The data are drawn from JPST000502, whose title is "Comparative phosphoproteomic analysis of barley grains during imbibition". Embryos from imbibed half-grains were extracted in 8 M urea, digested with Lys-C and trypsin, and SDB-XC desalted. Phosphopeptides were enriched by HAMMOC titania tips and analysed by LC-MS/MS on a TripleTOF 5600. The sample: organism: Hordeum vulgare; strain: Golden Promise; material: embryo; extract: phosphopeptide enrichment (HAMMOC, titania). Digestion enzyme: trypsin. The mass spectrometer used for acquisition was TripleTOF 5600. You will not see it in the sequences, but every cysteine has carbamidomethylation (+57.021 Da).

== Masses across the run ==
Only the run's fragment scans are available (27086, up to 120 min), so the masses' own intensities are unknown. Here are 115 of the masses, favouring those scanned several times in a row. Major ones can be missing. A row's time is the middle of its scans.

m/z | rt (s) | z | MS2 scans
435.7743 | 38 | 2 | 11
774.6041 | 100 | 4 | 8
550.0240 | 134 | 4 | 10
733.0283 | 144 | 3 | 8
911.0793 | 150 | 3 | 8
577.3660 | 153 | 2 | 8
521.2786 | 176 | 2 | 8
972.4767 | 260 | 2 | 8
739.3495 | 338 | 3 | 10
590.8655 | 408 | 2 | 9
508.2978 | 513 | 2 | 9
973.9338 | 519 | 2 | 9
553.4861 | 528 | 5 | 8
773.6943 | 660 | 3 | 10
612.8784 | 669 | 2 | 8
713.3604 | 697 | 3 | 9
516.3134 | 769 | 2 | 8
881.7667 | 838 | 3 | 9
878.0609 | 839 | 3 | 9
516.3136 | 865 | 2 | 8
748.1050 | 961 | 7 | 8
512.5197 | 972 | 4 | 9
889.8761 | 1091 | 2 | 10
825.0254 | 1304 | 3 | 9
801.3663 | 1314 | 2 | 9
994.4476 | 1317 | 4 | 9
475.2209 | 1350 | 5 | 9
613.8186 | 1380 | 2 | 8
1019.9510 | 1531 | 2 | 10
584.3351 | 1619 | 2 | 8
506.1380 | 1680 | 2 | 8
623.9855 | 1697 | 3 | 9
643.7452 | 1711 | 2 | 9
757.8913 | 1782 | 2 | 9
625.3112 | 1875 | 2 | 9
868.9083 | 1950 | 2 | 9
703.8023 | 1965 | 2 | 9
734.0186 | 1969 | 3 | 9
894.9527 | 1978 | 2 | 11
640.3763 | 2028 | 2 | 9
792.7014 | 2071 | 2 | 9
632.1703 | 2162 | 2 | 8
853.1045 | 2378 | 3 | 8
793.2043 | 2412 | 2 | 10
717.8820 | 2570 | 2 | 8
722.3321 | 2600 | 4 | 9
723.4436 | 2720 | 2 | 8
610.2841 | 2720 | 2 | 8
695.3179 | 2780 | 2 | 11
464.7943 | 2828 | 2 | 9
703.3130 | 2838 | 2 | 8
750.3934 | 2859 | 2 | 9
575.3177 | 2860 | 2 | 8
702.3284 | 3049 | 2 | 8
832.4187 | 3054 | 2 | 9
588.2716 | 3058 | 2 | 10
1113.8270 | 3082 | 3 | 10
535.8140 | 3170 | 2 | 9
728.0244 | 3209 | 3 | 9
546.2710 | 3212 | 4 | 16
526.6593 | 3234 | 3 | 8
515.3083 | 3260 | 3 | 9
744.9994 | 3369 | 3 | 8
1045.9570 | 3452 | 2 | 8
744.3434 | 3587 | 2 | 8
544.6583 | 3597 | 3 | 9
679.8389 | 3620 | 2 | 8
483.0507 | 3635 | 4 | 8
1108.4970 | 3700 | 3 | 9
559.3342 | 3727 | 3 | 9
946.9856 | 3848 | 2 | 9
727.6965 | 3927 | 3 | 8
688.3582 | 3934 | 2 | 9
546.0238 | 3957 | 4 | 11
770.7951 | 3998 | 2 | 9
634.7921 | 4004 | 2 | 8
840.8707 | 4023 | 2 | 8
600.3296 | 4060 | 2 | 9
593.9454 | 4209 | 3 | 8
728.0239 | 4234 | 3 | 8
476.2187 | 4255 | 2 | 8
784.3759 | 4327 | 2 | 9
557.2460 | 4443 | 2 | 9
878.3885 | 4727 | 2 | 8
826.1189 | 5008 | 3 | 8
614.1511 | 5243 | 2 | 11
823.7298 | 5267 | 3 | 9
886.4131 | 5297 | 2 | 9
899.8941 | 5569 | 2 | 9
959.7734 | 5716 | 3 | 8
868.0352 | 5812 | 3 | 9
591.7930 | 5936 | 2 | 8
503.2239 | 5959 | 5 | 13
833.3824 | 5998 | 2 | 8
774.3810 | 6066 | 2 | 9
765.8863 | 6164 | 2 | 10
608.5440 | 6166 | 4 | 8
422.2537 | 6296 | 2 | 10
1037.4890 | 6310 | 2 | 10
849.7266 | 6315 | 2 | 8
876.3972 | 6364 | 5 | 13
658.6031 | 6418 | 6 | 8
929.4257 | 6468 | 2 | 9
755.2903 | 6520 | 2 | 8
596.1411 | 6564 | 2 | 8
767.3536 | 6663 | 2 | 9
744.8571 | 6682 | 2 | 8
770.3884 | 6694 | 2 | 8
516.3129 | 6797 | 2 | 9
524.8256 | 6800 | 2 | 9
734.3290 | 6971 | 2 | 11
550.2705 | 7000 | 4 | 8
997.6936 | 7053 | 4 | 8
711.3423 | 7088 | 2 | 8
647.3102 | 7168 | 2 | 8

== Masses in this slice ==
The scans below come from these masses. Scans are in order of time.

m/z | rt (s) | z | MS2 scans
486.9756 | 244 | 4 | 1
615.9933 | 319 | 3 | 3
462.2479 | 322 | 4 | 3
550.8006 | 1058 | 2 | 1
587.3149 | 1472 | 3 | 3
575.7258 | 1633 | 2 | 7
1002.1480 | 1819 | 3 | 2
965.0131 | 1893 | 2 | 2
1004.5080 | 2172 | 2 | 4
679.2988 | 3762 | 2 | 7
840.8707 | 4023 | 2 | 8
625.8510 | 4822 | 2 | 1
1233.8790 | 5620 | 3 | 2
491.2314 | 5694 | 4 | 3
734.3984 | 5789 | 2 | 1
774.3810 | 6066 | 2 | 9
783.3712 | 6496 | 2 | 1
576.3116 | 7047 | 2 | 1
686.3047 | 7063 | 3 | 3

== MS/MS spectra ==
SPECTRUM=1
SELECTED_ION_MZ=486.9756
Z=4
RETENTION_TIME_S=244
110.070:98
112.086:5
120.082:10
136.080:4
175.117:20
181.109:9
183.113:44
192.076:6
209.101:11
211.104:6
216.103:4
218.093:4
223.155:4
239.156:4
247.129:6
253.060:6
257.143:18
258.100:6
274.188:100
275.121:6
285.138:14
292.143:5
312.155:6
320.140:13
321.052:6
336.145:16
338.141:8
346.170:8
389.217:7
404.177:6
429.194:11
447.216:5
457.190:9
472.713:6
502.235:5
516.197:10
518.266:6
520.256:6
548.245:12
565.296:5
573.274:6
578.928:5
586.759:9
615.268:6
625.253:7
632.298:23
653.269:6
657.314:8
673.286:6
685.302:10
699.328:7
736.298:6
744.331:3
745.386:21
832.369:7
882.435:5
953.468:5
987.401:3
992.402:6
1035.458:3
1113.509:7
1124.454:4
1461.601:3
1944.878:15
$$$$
Top candidate: [-17.0265]-QVEAHHFCAHLNEDVR
ID confidence: 0.99
What each peak is: y2 (274.19) | imm(H) (110.07) | a2 (183.11) | y5 (632.30) | y6 (745.39) | y1 (175.12) | precursor (1944.88) | b5 (548.25) | internal AH (209.10) | b6 (685.30) | imm(F) (120.08) | internal AH-CO (181.11) | y3 (389.22) | y9 (1113.51) | b7 (832.37) | y11 2+ (699.33) | a3 (312.16) | y4 (518.27) | y5-NH3 (615.27) | b2 (211.10) | b8 (992.40) | y8 (953.47) | y7 (882.44) | imm(R-NH3) (112.09) | y14 3+ (578.93)

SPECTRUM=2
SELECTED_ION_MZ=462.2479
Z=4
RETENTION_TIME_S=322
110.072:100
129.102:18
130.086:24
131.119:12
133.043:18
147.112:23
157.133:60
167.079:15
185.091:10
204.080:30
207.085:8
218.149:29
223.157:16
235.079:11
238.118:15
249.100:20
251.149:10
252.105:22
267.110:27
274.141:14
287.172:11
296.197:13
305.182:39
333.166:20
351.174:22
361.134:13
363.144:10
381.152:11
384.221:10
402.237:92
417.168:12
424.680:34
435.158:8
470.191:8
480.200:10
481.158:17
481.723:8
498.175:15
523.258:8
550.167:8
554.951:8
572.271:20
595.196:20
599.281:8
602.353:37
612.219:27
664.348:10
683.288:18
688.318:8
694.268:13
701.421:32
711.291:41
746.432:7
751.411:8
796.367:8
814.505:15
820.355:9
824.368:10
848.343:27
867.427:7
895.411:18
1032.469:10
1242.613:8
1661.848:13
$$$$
Top candidate: ALCAEHNVHLVTVPSAK
ID confidence: 0.99
What each peak is: imm(H) (110.07) | y4 (402.24) | a2 (157.13) | y3 (305.18) | y6 (602.35) | y7 (701.42) | y2 (218.15) | internal EH (267.11) | y1-NH3 (130.09) | y1 (147.11) | internal EH-H2O (249.10) | b8 (895.41) | y1-H2O (129.10) | imm(C(cam)) (133.04) | internal HL-CO (223.16) | y8 (814.51) | internal CAEH (498.18) | y15 (1661.85) | y3-H2O (287.17) | internal EHN (381.15) | internal HL (251.15) | internal PS (185.09) | internal EHN-H2O (363.14) | y4-H2O (384.22) | b9 (1032.47) | y14 2+ (751.41)

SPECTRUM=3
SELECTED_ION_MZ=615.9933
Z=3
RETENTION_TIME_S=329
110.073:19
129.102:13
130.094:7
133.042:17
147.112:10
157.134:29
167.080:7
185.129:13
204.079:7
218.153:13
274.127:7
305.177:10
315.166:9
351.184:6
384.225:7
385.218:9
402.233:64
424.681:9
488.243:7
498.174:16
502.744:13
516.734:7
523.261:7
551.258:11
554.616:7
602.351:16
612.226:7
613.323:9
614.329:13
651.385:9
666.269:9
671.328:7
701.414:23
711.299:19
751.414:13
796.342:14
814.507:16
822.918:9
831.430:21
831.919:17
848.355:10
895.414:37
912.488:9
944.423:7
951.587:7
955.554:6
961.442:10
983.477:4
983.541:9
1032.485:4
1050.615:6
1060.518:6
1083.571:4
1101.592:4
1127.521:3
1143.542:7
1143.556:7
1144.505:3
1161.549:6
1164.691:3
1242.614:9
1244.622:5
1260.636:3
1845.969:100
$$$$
The same neutral mass as scan 2, in a different charge state and at about the same time. Recurring here: that scan's y1, y2, y3, y4, y6, y7, y8 and y14 2+.
Top candidate: ALCAEHNVHLVTVPSAK
ID confidence: 0.99
What each peak is: precursor (1845.97) | y4 (402.23) | b8 (895.41) | a2 (157.13) | y7 (701.41) | y15 2+ (831.43) | imm(H) (110.07) | imm(C(cam)) (133.04) | internal CAEH (498.17) | y6 (602.35) | y8 (814.51) | b7 (796.34) | y14 2+ (751.41) | y1-H2O (129.10) | b2 (185.13) | y2 (218.15) | y3 (305.18) | y1 (147.11) | y15-NH3 2+ (822.92) | y4-H2O (384.23) | b9 2+ (516.73) | y15 3+ (554.62) | y10 (1050.62) | b11 (1244.62) | b9 (1032.49) | b10-H2O (1127.52) | y11 (1164.69)

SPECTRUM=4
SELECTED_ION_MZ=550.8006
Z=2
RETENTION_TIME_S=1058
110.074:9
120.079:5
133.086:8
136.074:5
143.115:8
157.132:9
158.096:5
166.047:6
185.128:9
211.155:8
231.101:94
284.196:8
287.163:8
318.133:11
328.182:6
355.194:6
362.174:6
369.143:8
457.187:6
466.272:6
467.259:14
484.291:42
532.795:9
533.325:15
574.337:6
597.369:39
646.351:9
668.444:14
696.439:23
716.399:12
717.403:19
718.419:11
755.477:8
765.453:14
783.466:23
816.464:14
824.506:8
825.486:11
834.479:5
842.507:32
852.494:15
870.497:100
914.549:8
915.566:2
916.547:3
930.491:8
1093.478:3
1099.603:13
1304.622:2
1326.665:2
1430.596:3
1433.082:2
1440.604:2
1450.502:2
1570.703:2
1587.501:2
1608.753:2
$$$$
Top candidate: RVIDLVSSPD
ID confidence: 0.99
What each peak is: b8 (870.50) | y2 (231.10) | b4 (484.29) | b5 (597.37) | a8 (842.51) | b6 (696.44) | b7 (783.47) | b8-H2O (852.49) | b4-NH3 (467.26) | a6 (668.44) | b7-H2O (765.45) | y3 (318.13) | a7 (755.48) | b4-H2O (466.27)

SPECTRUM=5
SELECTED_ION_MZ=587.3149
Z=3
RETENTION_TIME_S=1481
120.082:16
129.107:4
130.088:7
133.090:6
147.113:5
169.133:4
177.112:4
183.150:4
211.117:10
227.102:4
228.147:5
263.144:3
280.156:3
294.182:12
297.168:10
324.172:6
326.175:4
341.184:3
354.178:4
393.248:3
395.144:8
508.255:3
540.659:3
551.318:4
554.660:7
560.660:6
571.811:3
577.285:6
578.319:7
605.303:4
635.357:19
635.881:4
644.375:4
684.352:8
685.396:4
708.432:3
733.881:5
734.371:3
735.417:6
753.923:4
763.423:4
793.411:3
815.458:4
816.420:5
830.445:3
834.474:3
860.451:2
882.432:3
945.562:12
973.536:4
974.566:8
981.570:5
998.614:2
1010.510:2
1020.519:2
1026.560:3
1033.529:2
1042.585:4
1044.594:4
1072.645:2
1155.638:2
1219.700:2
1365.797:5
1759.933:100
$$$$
Top candidate: ARS[+79.9663]PLPSRPVPEVFK
ID confidence: 0.98
What each peak is: precursor (1759.93) | b12-H3PO4 2+ (635.36) | imm(F) (120.08) | y2 (294.18) | b3-H3PO4 (297.17) | b2-NH3 (211.12) | b3 (395.14) | b12 2+ (684.35) | precursor-H3PO4 3+ (554.66) | y1-NH3 (130.09) | y10 2+ (578.32) | y1 (147.11) | b13 2+ (733.88) | b2 (228.15) | y12 (1365.80) | y7 (815.46) | y3 (393.25) | y10 (1155.64)

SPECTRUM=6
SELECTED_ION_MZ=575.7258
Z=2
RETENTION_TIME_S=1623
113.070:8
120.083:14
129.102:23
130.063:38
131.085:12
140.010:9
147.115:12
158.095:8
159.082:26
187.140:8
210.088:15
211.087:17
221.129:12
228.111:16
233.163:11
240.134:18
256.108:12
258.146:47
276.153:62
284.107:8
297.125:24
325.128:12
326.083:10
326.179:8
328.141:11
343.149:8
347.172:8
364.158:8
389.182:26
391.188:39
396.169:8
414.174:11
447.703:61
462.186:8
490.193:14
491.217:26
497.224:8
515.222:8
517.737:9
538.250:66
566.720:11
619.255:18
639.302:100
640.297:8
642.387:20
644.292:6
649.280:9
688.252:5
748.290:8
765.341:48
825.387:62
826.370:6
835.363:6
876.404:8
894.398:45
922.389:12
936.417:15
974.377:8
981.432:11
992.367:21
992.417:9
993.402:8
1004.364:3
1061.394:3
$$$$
Top candidate: ASS[+79.9663]WTFDEK
ID confidence: 0.98
What each peak is: y5 (639.30) | y4 (538.25) | y6 (825.39) | y2 (276.15) | y7-H3PO4 2+ (447.70) | y2-H2O (258.15) | y7-H3PO4 (894.40) | y3 (391.19) | y8-H3PO4 2+ (491.22) | y1-H2O (129.10) | y7 (992.37) | imm(F) (120.08) | a2 (131.09) | y1 (147.12) | precursor-H2O 2+ (566.72) | y8-H3PO4 (981.43) | b4-H3PO4 (414.17) | b3 (326.08) | b5-H3PO4 (515.22) | y7-H2O (974.38) | b8 (1004.36) | y8-H2O (1061.39)

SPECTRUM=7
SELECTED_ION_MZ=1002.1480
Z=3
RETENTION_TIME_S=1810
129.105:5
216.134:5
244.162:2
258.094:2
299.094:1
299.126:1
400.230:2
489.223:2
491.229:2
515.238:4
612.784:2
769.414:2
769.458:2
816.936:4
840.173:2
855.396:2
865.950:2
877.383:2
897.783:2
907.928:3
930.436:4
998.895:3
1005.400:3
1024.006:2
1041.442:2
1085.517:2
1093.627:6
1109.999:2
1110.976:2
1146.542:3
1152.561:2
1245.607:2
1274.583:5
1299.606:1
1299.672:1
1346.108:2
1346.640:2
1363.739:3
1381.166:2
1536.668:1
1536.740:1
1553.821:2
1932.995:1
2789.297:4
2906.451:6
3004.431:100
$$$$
Top candidate: SKPSDGETGESAKPTASGGS[+79.9663]GPLGLGGGLQPK
ID confidence: 0.55
Lower-ranked matches: SKPSDGEAGESTKPTASGGS[+79.9663]GPLGLGGGLQPK - 0.20; SKPSDGEAGESTKPTAS[+79.9663]GGSGPLGLGGGLQPK - 0.15
What each peak is, assuming the first: precursor (3004.43) | y12 (1093.63) | b2 (216.13) | b13 (1274.58) | b5 (515.24) | y19-H3PO4 2+ (816.94) | y30 3+ (930.44) | y30 (2789.30) | y16-H3PO4 (1363.74) | y2 (244.16) | y8 (769.46) | b24-NH3 2+ (1110.00) | y25 2+ (1152.56) | y27 2+ (1245.61) | y29 2+ (1346.64)

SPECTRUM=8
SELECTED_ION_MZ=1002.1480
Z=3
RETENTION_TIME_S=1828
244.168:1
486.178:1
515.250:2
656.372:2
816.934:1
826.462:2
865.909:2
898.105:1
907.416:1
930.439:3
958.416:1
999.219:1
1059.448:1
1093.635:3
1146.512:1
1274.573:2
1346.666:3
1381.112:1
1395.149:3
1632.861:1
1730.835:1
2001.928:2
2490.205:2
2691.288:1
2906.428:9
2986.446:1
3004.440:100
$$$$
Top candidate: SKPSDGEAGESTKPTASGGS[+79.9663]GPLGLGGGLQPK
ID confidence: 0.40
Lower-ranked matches: SKPSDGEAGESTKPTAS[+79.9663]GGSGPLGLGGGLQPK - 0.25; SKPSDGETGESAKPT[+79.9663]ASGGSGPLGLGGGLQPK - 0.10; SKPSDGEAGESTKPT[+79.9663]ASGGSGPLGLGGGLQPK - 0.10
What each peak is, assuming the first: y30 2+ (1395.15) | y12 (1093.64) | y30 3+ (930.44) | y7 (656.37) | y27 (2490.21) | b13 (1274.57) | b5 (515.25) | y9 (826.46) | y2 (244.17) | b12 (1146.51) | b10 (958.42) | b30 2+ (1381.11) | y19-H3PO4 (1632.86) | y30-H3PO4 (2691.29) | y19-H3PO4 2+ (816.93) | b20-H3PO4 2+ (907.42) | y19 (1730.84)

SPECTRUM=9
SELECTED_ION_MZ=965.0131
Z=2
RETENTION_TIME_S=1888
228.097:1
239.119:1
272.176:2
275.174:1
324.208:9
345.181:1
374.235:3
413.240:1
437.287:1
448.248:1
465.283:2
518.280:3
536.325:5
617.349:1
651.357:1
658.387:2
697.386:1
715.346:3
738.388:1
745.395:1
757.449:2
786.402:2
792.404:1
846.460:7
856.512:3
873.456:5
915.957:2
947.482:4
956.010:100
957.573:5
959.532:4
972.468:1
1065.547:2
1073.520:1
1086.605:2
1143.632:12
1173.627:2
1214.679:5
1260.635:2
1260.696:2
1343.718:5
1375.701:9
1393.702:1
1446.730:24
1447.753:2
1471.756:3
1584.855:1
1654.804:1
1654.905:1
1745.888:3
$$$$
Top candidate: TGSVLQQ[+0.9840]AGETVVNAVVGAK
ID confidence: 0.95
What each peak is: precursor-H2O 2+ (956.01) | y12 (1143.63) | y10 (957.57) | y13 (1214.68) | y14 (1343.72) | y15 (1471.76) | y4 (374.24) | y9 (856.51) | y8 (757.45) | y7 (658.39) | y11 (1086.61) | b8 (786.40) | b10 (972.47) | b3-H2O (228.10) | y3 (275.17) | b4 (345.18) | b11 (1073.52) | y16 (1584.86)

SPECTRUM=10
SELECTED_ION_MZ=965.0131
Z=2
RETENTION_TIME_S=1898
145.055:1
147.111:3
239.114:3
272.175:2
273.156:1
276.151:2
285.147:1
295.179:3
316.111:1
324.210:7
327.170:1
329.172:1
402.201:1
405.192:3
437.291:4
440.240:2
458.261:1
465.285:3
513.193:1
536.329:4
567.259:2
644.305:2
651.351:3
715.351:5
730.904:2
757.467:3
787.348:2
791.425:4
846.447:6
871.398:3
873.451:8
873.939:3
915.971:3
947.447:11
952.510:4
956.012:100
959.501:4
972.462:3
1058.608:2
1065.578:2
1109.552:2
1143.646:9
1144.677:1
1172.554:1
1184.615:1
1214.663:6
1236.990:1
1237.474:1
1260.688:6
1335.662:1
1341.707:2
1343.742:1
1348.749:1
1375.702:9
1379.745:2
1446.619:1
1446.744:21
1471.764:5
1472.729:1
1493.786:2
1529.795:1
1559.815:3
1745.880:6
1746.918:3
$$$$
Top candidate: TGSVLQ[+0.9840]QAGETVVNAVVGAK
ID confidence: 0.25
Lower-ranked matches: TGSVLQQ[+0.9840]AGETVVNAVVGAK - 0.15
What each peak is, assuming the first: precursor-H2O 2+ (956.01) | y12 (1143.65) | y13 (1214.66) | b7 (715.35) | y15 (1471.76) | y1 (147.11) | b10 (972.46) | y8 (757.47) | b4-H2O (327.17) | b5 (458.26)

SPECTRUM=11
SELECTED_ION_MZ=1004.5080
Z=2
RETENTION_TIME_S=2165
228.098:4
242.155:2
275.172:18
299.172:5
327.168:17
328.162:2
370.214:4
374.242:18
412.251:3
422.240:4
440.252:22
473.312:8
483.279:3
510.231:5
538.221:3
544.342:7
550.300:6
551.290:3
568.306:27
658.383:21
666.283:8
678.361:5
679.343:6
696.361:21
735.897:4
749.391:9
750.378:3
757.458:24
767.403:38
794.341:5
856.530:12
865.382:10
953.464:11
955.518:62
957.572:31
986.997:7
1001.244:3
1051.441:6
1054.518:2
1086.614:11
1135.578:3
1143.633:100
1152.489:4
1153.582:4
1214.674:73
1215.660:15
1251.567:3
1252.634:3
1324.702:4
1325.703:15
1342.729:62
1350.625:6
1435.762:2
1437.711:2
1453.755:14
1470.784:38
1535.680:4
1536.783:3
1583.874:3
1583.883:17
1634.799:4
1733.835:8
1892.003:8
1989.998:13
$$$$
Top candidate: TGS[+79.9663]VLQQAGETVVNAVVGAK
ID confidence: 0.50
Lower-ranked matches: T[+79.9663]GSVLQQAGETVVNAVVGAK - 0.50
What each peak is, assuming the first: y12 (1143.63) | y13 (1214.67) | precursor-H3PO4 2+ (955.52) | y14 (1342.73) | b8-H3PO4 (767.40) | y15 (1470.78) | y10 (957.57) | b6-H3PO4 (568.31) | y8 (757.46) | b5-H3PO4 (440.25) | y7 (658.38) | b7-H3PO4 (696.36) | y3 (275.17) | y4 (374.24) | b4-H3PO4 (327.17) | y14-NH3 (1325.70) | y15-NH3 (1453.76) | y9 (856.53) | b10-H3PO4 (953.46) | y11 (1086.61) | b8 (865.38) | b17 (1733.84) | y5 (473.31) | b6 (666.28) | y6 (544.34) | b13 (1350.63) | b10 (1051.44) | b7 (794.34) | a5 (510.23) | b15 (1535.68) | b3-H3PO4 (228.10) | b16 (1634.80) | b11 (1152.49) | y15 2+ (735.90) | b12-H3PO4 (1153.58) | y14-H2O (1324.70) | b16-H3PO4 (1536.78) | b12 (1251.57) | b5 (538.22) | b13-H3PO4 (1252.63) | y16 (1583.87) | b11-H3PO4 (1054.52) | internal QQA (328.16) | b15-H3PO4 (1437.71)

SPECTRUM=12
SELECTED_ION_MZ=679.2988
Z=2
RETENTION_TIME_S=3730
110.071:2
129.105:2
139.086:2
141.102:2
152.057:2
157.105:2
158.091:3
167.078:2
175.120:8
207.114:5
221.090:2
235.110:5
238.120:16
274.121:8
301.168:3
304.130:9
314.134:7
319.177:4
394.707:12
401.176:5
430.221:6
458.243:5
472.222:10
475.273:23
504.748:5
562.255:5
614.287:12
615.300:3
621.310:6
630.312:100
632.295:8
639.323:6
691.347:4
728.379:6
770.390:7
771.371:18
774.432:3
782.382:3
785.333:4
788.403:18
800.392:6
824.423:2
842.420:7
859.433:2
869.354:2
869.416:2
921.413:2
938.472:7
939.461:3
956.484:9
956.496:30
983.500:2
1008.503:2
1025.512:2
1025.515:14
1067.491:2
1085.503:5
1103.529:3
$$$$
Top candidate: SFS[+79.9663]PAPTDSGRR
ID confidence: 0.99
What each peak is: precursor-H3PO4 2+ (630.31) | y9 (956.50) | y4 (475.27) | y7-NH3 (771.37) | y7 (788.40) | internal PTDSGR (614.29) | y7 2+ (394.71) | b5-H3PO4 (472.22) | b3-H3PO4 (304.13) | y1 (175.12) | y7-H2O (770.39) | y9-H2O (938.47) | y8-NH3 (842.42) | internal PTD (314.13) | y8 2+ (430.22) | a2 (207.11) | b4-H3PO4 (401.18) | b2 (235.11) | y4-NH3 (458.24) | y10 2+ (562.26) | b11-H3PO4 (1085.50) | b8-H3PO4 (785.33) | y6 (691.35) | y9-NH3 (939.46) | y1-NH3 (158.09) | y8 (859.43) | y10-H3PO4 (1025.51)

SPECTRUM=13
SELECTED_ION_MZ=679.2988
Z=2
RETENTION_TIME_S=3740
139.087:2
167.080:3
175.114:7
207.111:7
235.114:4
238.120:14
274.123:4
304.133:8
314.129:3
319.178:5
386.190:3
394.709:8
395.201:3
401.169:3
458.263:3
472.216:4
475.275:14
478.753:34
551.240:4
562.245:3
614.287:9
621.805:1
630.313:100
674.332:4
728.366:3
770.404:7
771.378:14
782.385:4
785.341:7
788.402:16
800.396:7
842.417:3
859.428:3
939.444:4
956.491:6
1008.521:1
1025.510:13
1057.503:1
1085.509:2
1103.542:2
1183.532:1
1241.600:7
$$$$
Same precursor as scan 12 and at about the same time. The peaks in common include scan 12's y4, y7, y7 2+, y8, y9 and y10 2+.
Top candidate: SFS[+79.9663]PAPTDSGRR
ID confidence: 0.99
What each peak is: precursor-H3PO4 2+ (630.31) | y9 2+ (478.75) | y7 (788.40) | y4 (475.28) | y7-NH3 (771.38) | y10-H3PO4 (1025.51) | internal PTDSGR (614.29) | b3-H3PO4 (304.13) | y7 2+ (394.71) | b8-H3PO4 (785.34) | a2 (207.11) | y7-H2O (770.40) | y9 (956.49) | b5-H3PO4 (472.22) | y6-NH3 (674.33) | y10 2+ (562.25) | y8 (859.43) | internal PTDS (401.17) | y7-NH3 2+ (386.19) | y8-NH3 (842.42) | b11-H3PO4 (1085.51)

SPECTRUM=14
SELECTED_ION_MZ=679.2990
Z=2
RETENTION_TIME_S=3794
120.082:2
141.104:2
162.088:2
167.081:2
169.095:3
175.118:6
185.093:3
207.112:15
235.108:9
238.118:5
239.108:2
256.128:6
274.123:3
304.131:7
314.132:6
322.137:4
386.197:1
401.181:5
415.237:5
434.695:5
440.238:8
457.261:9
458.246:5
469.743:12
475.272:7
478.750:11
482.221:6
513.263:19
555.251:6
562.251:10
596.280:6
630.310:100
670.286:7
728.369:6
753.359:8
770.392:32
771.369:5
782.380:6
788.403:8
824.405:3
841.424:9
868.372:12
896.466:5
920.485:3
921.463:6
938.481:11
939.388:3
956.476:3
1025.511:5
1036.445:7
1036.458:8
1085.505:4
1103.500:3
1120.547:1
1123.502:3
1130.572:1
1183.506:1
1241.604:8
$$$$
Same precursor as scan 12. A modification may sit on another residue here, which would move the fragments between the two sites. The peaks in common include that scan's b2, y1, y4 and y10 2+.
Top candidate: SFSPAPT[+79.9663]DSGRR
ID confidence: 0.90
Lower-ranked matches: SFSPAPTDS[+79.9663]GRR - 0.05
What each peak is, assuming the first: precursor-H3PO4 2+ (630.31) | y7-H3PO4 (770.39) | y10-H3PO4 2+ (513.26) | a2 (207.11) | y9-H3PO4 2+ (469.74) | y7 (868.37) | y9-H3PO4 (938.48) | y10 2+ (562.25) | b2 (235.11) | y4-H2O (457.26) | y8-H3PO4 (841.42) | y9 (1036.46) | precursor-H2O 2+ (670.29) | b3-H2O (304.13) | y4 (475.27) | internal SPA (256.13) | y1 (175.12) | y4-NH3 (458.25) | y10-H3PO4 (1025.51) | internal SPA-H2O (238.12) | b4-H2O (401.18) | y7 2+ (434.70) | b3 (322.14) | b11-H3PO4 (1085.51) | y8 (939.39) | internal SP (185.09) | y10 (1123.50) | imm(F) (120.08) | internal SP-H2O (167.08)

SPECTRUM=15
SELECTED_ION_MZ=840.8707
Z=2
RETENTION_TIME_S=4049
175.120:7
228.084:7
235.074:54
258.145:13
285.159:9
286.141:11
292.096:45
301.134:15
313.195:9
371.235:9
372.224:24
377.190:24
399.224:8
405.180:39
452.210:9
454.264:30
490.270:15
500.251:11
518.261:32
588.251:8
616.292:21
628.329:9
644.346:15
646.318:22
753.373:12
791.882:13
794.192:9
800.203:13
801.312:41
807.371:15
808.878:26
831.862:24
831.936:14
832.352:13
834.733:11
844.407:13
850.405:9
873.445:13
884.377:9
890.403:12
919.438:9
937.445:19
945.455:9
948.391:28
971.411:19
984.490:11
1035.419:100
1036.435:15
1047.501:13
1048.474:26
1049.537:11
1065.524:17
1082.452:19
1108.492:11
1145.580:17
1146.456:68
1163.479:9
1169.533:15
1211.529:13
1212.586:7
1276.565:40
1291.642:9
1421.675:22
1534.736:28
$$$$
Top candidate: M[+15.9949]SGLLQSFTM[+15.9949]T[+79.9663]PQK
ID confidence: 0.95
What each peak is: y8 (1035.42) | y9-NH3 (1146.46) | b2 (235.07) | b3 (292.10) | y6 (801.31) | y10 (1276.57) | b4 (405.18) | b5 (518.26) | b5-CH4SO (454.26) | y7 (948.39) | precursor-H2O 2+ (831.86) | y3 (372.22) | b6 (646.32) | y8-H3PO4 (937.45) | a5 (490.27) | precursor-NH3 2+ (832.35) | b11-H3PO4 (1211.53) | y2-NH3 (258.15) | precursor-H3PO4 2+ (791.88) | b5-H2O (500.25) | y7-H3PO4 (850.41) | y9 (1163.48)

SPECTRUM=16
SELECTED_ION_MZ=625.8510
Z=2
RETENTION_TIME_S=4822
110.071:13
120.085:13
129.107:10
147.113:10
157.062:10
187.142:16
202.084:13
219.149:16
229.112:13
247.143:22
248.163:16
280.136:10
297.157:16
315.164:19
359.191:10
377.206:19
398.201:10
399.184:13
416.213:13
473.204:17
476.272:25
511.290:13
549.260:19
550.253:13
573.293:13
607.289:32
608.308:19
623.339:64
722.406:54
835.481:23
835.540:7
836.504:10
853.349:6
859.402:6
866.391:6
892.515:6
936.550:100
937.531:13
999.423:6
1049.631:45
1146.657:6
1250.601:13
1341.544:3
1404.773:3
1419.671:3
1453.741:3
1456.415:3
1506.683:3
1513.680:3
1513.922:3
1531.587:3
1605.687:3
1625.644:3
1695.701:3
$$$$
Top candidate: NSLTLVFVETK
ID confidence: 0.99
What each peak is: y8 (936.55) | y5 (623.34) | y6 (722.41) | y9 (1049.63) | y4 (476.27) | y7 (835.48) | internal VF (247.14) | b3 (315.16) | y3 (377.21) | internal VF-CO (219.15) | y2 (248.16) | b3-H2O (297.16) | b2 (202.08) | b4-NH3 (399.18) | b4 (416.21) | b5-H2O (511.29) | b4-H2O (398.20) | y1 (147.11) | y3-H2O (359.19)

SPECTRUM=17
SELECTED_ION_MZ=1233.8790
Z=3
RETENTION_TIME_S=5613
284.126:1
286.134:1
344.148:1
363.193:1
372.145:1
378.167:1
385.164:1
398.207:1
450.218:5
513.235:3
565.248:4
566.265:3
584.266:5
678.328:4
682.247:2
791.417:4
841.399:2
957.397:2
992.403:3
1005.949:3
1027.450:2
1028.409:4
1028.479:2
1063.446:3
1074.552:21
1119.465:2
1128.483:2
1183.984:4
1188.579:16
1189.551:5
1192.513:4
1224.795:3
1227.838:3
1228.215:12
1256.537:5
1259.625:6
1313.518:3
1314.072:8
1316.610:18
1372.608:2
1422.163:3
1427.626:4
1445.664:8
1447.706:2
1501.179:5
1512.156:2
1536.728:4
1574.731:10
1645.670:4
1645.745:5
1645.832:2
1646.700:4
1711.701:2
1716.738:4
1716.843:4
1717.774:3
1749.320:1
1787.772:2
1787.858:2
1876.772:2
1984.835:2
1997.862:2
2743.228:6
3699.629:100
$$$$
Top candidate: TTSS[+79.9663]TAAGTVPHDGAFETTAAAEEGANPADLLDSTDK
ID confidence: 0.25
Lower-ranked matches: TTS[+79.9663]STAAGTVPHDGAFETTAAAEEGANPADLLDSTDK - 0.20; TTSST[+79.9663]AAGTVPHDGAFETTAAAEEGANPADLLDSTDK - 0.15; TT[+79.9663]SSTAAGTVPHDGAFETTAAAEEGANPADLLDSTDK - 0.10
What each peak is, assuming the first: precursor (3699.63) | y10 (1074.55) | y13 (1316.61) | y11 (1188.58) | precursor-NH3 3+ (1228.22) | y15 (1574.73) | y14 (1445.66) | y27 (2743.23) | y12 (1259.63) | b26 2+ (1256.54) | y16 (1645.75) | y4 (450.22) | y6 (678.33) | y5 (565.25) | y7 (791.42) | b24 2+ (1192.51) | b22 2+ (1063.45) | b20 2+ (992.40) | b10 (957.40) | b7-H2O (682.25) | y18 (1787.86) | internal PAD (284.13) | y3 (363.19) | internal FET (378.17)

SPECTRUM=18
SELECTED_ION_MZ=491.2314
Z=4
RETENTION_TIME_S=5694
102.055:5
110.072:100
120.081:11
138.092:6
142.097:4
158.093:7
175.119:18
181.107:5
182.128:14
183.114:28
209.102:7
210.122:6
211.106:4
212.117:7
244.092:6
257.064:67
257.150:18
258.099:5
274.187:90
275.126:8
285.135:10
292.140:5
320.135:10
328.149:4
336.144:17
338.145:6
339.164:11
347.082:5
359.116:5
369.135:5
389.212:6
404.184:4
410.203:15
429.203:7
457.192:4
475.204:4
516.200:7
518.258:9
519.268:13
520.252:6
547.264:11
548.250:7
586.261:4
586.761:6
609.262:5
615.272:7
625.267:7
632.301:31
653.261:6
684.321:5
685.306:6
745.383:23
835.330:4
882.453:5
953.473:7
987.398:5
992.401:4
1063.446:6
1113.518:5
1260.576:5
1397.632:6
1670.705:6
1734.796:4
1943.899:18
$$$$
Relative to scan 1, this peptide measures about 17.02 Da heavier. Shared peaks include that scan's y2, y3, y4, y5, y6, y7, y8 and y9.
Top candidate: QVEAHHFCAHLNEDVR
ID confidence: 0.99
What each peak is: imm(H) (110.07) | y2 (274.19) | y5 (632.30) | y6 (745.38) | y1 (175.12) | b4-H2O (410.20) | b5-H2O (547.26) | b3-H2O (339.16) | imm(F) (120.08) | internal HF (285.14) | internal EAH-H2O (320.14) | y4 (518.26) | internal HH (275.13) | internal HFCA (516.20) | b5-NH3 (548.25) | y8 (953.47) | y1-NH3 (158.09) | y5-NH3 (615.27) | internal AH (209.10) | b2-H2O (210.12) | y3 (389.21) | internal EAH (338.15) | y11 (1397.63) | b9-NH3 (1063.45) | b14-H2O (1670.71) | internal NE (244.09) | b6-NH3 (685.31) | y9 (1113.52) | y10 (1260.58) | internal CAH (369.14) | imm(E) (102.06) | y7 (882.45) | internal AH-CO (181.11) | b6-H2O (684.32) | b10 2+ (609.26) | internal NED (359.12) | b8-NH3 (992.40) | y14 (1734.80) | internal EAHH (475.20) | b2-NH3 (211.11)

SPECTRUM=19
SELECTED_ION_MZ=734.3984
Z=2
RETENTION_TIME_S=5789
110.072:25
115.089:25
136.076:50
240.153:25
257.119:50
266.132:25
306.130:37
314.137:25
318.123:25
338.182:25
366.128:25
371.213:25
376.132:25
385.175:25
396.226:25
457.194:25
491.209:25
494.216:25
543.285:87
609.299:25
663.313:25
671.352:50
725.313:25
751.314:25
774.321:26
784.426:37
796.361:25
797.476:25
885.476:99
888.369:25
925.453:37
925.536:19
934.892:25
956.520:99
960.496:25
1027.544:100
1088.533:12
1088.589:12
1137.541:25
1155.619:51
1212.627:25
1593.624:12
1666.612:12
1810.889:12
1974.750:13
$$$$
Top candidate: LAAGQAATIQPSSPR
ID confidence: 0.99
What each peak is: y10 (1027.54) | y9 (956.52) | y8 (885.48) | y5 (543.29) | y11 (1155.62) | y6 (671.35) | y7 (784.43) | y12 (1212.63)

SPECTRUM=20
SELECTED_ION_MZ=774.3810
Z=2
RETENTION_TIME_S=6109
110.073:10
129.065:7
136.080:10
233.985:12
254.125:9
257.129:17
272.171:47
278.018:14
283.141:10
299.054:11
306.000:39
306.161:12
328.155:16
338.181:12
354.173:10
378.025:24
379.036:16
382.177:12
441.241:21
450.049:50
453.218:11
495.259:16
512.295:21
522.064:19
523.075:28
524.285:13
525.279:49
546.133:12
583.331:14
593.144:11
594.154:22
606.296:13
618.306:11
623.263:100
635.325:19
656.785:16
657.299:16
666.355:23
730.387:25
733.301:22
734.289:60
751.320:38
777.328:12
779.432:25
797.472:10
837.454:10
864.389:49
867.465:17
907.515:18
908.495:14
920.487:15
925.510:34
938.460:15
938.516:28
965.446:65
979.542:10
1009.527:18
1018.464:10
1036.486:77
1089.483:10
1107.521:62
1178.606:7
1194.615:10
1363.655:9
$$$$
Against scan 19, this peptide measures about 79.97 Da heavier. Shifted by that mass: scan 19's y5 to 623.26, y6 to 751.32, y7 to 864.39, y8 to 965.45, y9 to 1036.49.
Top candidate: LAAGQAATIQPSS[+79.9663]PR
ID confidence: 0.95
Lower-ranked matches: LAAGQAATIQPS[+79.9663]SPR - 0.05
What each peak is, assuming the first: y5 (623.26) | y9 (1036.49) | y8 (965.45) | y10 (1107.52) | y6-NH3 (734.29) | y5-H3PO4 (525.28) | y7 (864.39) | y2 (272.17) | y6 (751.32) | b10 (925.51) | y9-H3PO4 (938.52) | b9-H2O (779.43) | b8-H2O (666.36) | y6-H2O (733.30) | b5 (441.24) | b10-H2O (907.52) | y10-H3PO4 (1009.53) | y8-H3PO4 (867.47) | b6-NH3 (495.26) | b7 (583.33) | b10-NH3 (908.50) | y12-H3PO4 (1194.62) | y9-H2O (1018.46) | y13 (1363.66) | b13-H3PO4 (1178.61) | internal AG (129.07)

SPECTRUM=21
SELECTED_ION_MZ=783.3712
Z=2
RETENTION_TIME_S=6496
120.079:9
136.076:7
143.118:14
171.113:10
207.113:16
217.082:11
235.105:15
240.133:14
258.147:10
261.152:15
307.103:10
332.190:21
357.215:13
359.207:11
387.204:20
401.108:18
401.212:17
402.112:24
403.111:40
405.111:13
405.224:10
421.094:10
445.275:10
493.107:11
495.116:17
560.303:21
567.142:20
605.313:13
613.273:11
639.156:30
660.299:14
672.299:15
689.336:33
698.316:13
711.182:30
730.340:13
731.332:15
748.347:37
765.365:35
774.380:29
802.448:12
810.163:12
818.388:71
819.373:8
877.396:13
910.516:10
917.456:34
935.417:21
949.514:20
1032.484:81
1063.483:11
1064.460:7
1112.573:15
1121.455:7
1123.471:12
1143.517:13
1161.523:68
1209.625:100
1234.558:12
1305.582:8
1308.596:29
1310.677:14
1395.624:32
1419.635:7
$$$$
Top candidate: GLSFEDVEEDLANK
ID confidence: 0.99
What each peak is: y9 (1032.48) | y7 (818.39) | y10 (1161.52) | b7 (748.35) | y8 (917.46) | y6 (689.34) | y12 (1395.62) | y11 (1308.60) | y5 (560.30) | y3 (332.19) | b4-H2O (387.20) | internal SF-CO (207.11) | internal SF (235.11) | y2 (261.15) | a2 (143.12) | b3-H2O (240.13) | b8 (877.40) | y10-H2O (1143.52) | y12 2+ (698.32) | b7-H2O (730.34) | b11 (1234.56) | y4 (445.28) | b2 (171.11) | b3 (258.15) | imm(F) (120.08) | b12 (1305.58) | b10 (1121.46) | b13 (1419.64)

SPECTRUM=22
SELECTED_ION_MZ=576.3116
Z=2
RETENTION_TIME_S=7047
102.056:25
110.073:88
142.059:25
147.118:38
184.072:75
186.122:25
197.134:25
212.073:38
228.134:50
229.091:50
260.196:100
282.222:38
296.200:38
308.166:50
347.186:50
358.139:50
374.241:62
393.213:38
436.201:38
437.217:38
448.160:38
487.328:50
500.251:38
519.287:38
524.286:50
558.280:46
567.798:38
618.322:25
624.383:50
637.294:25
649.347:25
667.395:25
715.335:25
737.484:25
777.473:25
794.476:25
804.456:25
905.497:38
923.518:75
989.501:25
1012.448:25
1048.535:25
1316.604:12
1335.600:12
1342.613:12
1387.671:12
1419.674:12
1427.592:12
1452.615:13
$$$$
Top candidate: NNEGIHINLK
ID confidence: 0.99
What each peak is: y2 (260.20) | imm(H) (110.07) | y8 (923.52) | y3 (374.24) | y5 (624.38) | b2 (229.09) | b3 (358.14) | y4 (487.33) | internal EGIH (437.22) | y9 2+ (519.29) | precursor-NH3 2+ (567.80) | imm(E) (102.06) | y7-NH3 (777.47) | y7 (794.48)

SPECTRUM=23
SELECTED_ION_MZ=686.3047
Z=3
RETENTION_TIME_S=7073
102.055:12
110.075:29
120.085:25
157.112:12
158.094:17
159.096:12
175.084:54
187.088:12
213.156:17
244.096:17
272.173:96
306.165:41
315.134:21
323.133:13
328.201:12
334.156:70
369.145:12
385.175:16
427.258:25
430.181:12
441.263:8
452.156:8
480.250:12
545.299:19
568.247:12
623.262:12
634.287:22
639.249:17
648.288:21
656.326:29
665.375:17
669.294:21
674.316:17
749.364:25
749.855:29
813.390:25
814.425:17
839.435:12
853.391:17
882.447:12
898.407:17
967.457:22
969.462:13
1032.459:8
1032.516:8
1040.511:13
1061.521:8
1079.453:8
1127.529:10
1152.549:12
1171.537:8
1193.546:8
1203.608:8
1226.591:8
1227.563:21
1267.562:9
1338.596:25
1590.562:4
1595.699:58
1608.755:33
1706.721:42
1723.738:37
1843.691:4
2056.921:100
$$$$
Top candidate: FWQDAAAGANASQSGRS[+79.9663]PR
ID confidence: 0.80
What each peak is: precursor (2056.92) | y2 (272.17) | b2 (334.16) | y16 (1595.70) | y17-NH3 (1706.72) | a2 (306.17) | y14-H3PO4 2+ (656.33) | y16-H3PO4 2+ (749.36) | y17-H3PO4 2+ (813.39) | y13 (1338.60) | y12 2+ (634.29) | internal QDA (315.13) | y1-NH3 (158.09) | y12 (1267.56) | b10 (1032.46)

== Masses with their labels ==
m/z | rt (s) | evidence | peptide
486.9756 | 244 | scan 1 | [-17.0265]-QVEAHHFCAHLNEDVR
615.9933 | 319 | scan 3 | ALCAEHNVHLVTVPSAK
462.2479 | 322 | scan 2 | ALCAEHNVHLVTVPSAK
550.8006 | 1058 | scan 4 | RVIDLVSSPD
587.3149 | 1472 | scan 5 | ARS[+79.9663]PLPSRPVPEVFK
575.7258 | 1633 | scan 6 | ASS[+79.9663]WTFDEK
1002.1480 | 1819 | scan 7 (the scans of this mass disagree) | SKPSDGETGESAKPTASGGS[+79.9663]GPLGLGGGLQPK (uncertain)
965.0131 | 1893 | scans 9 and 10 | TGSVLQQ[+0.9840]AGETVVNAVVGAK
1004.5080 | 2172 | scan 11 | TGS[+79.9663]VLQQAGETVVNAVVGAK (site uncertain)
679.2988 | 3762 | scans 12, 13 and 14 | SFS[+79.9663]PAPTDSGRR
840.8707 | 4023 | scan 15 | M[+15.9949]SGLLQSFTM[+15.9949]T[+79.9663]PQK
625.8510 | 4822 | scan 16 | NSLTLVFVETK
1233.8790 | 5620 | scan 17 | TTSS[+79.9663]TAAGTVPHDGAFETTAAAEEGANPADLLDSTDK (only a guess)
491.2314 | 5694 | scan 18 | QVEAHHFCAHLNEDVR
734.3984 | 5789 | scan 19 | LAAGQAATIQPSSPR
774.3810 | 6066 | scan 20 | LAAGQAATIQPSS[+79.9663]PR (site uncertain)
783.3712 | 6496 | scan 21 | GLSFEDVEEDLANK
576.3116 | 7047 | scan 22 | NNEGIHINLK
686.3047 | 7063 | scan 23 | FWQDAAAGANASQSGRS[+79.9663]PR (uncertain)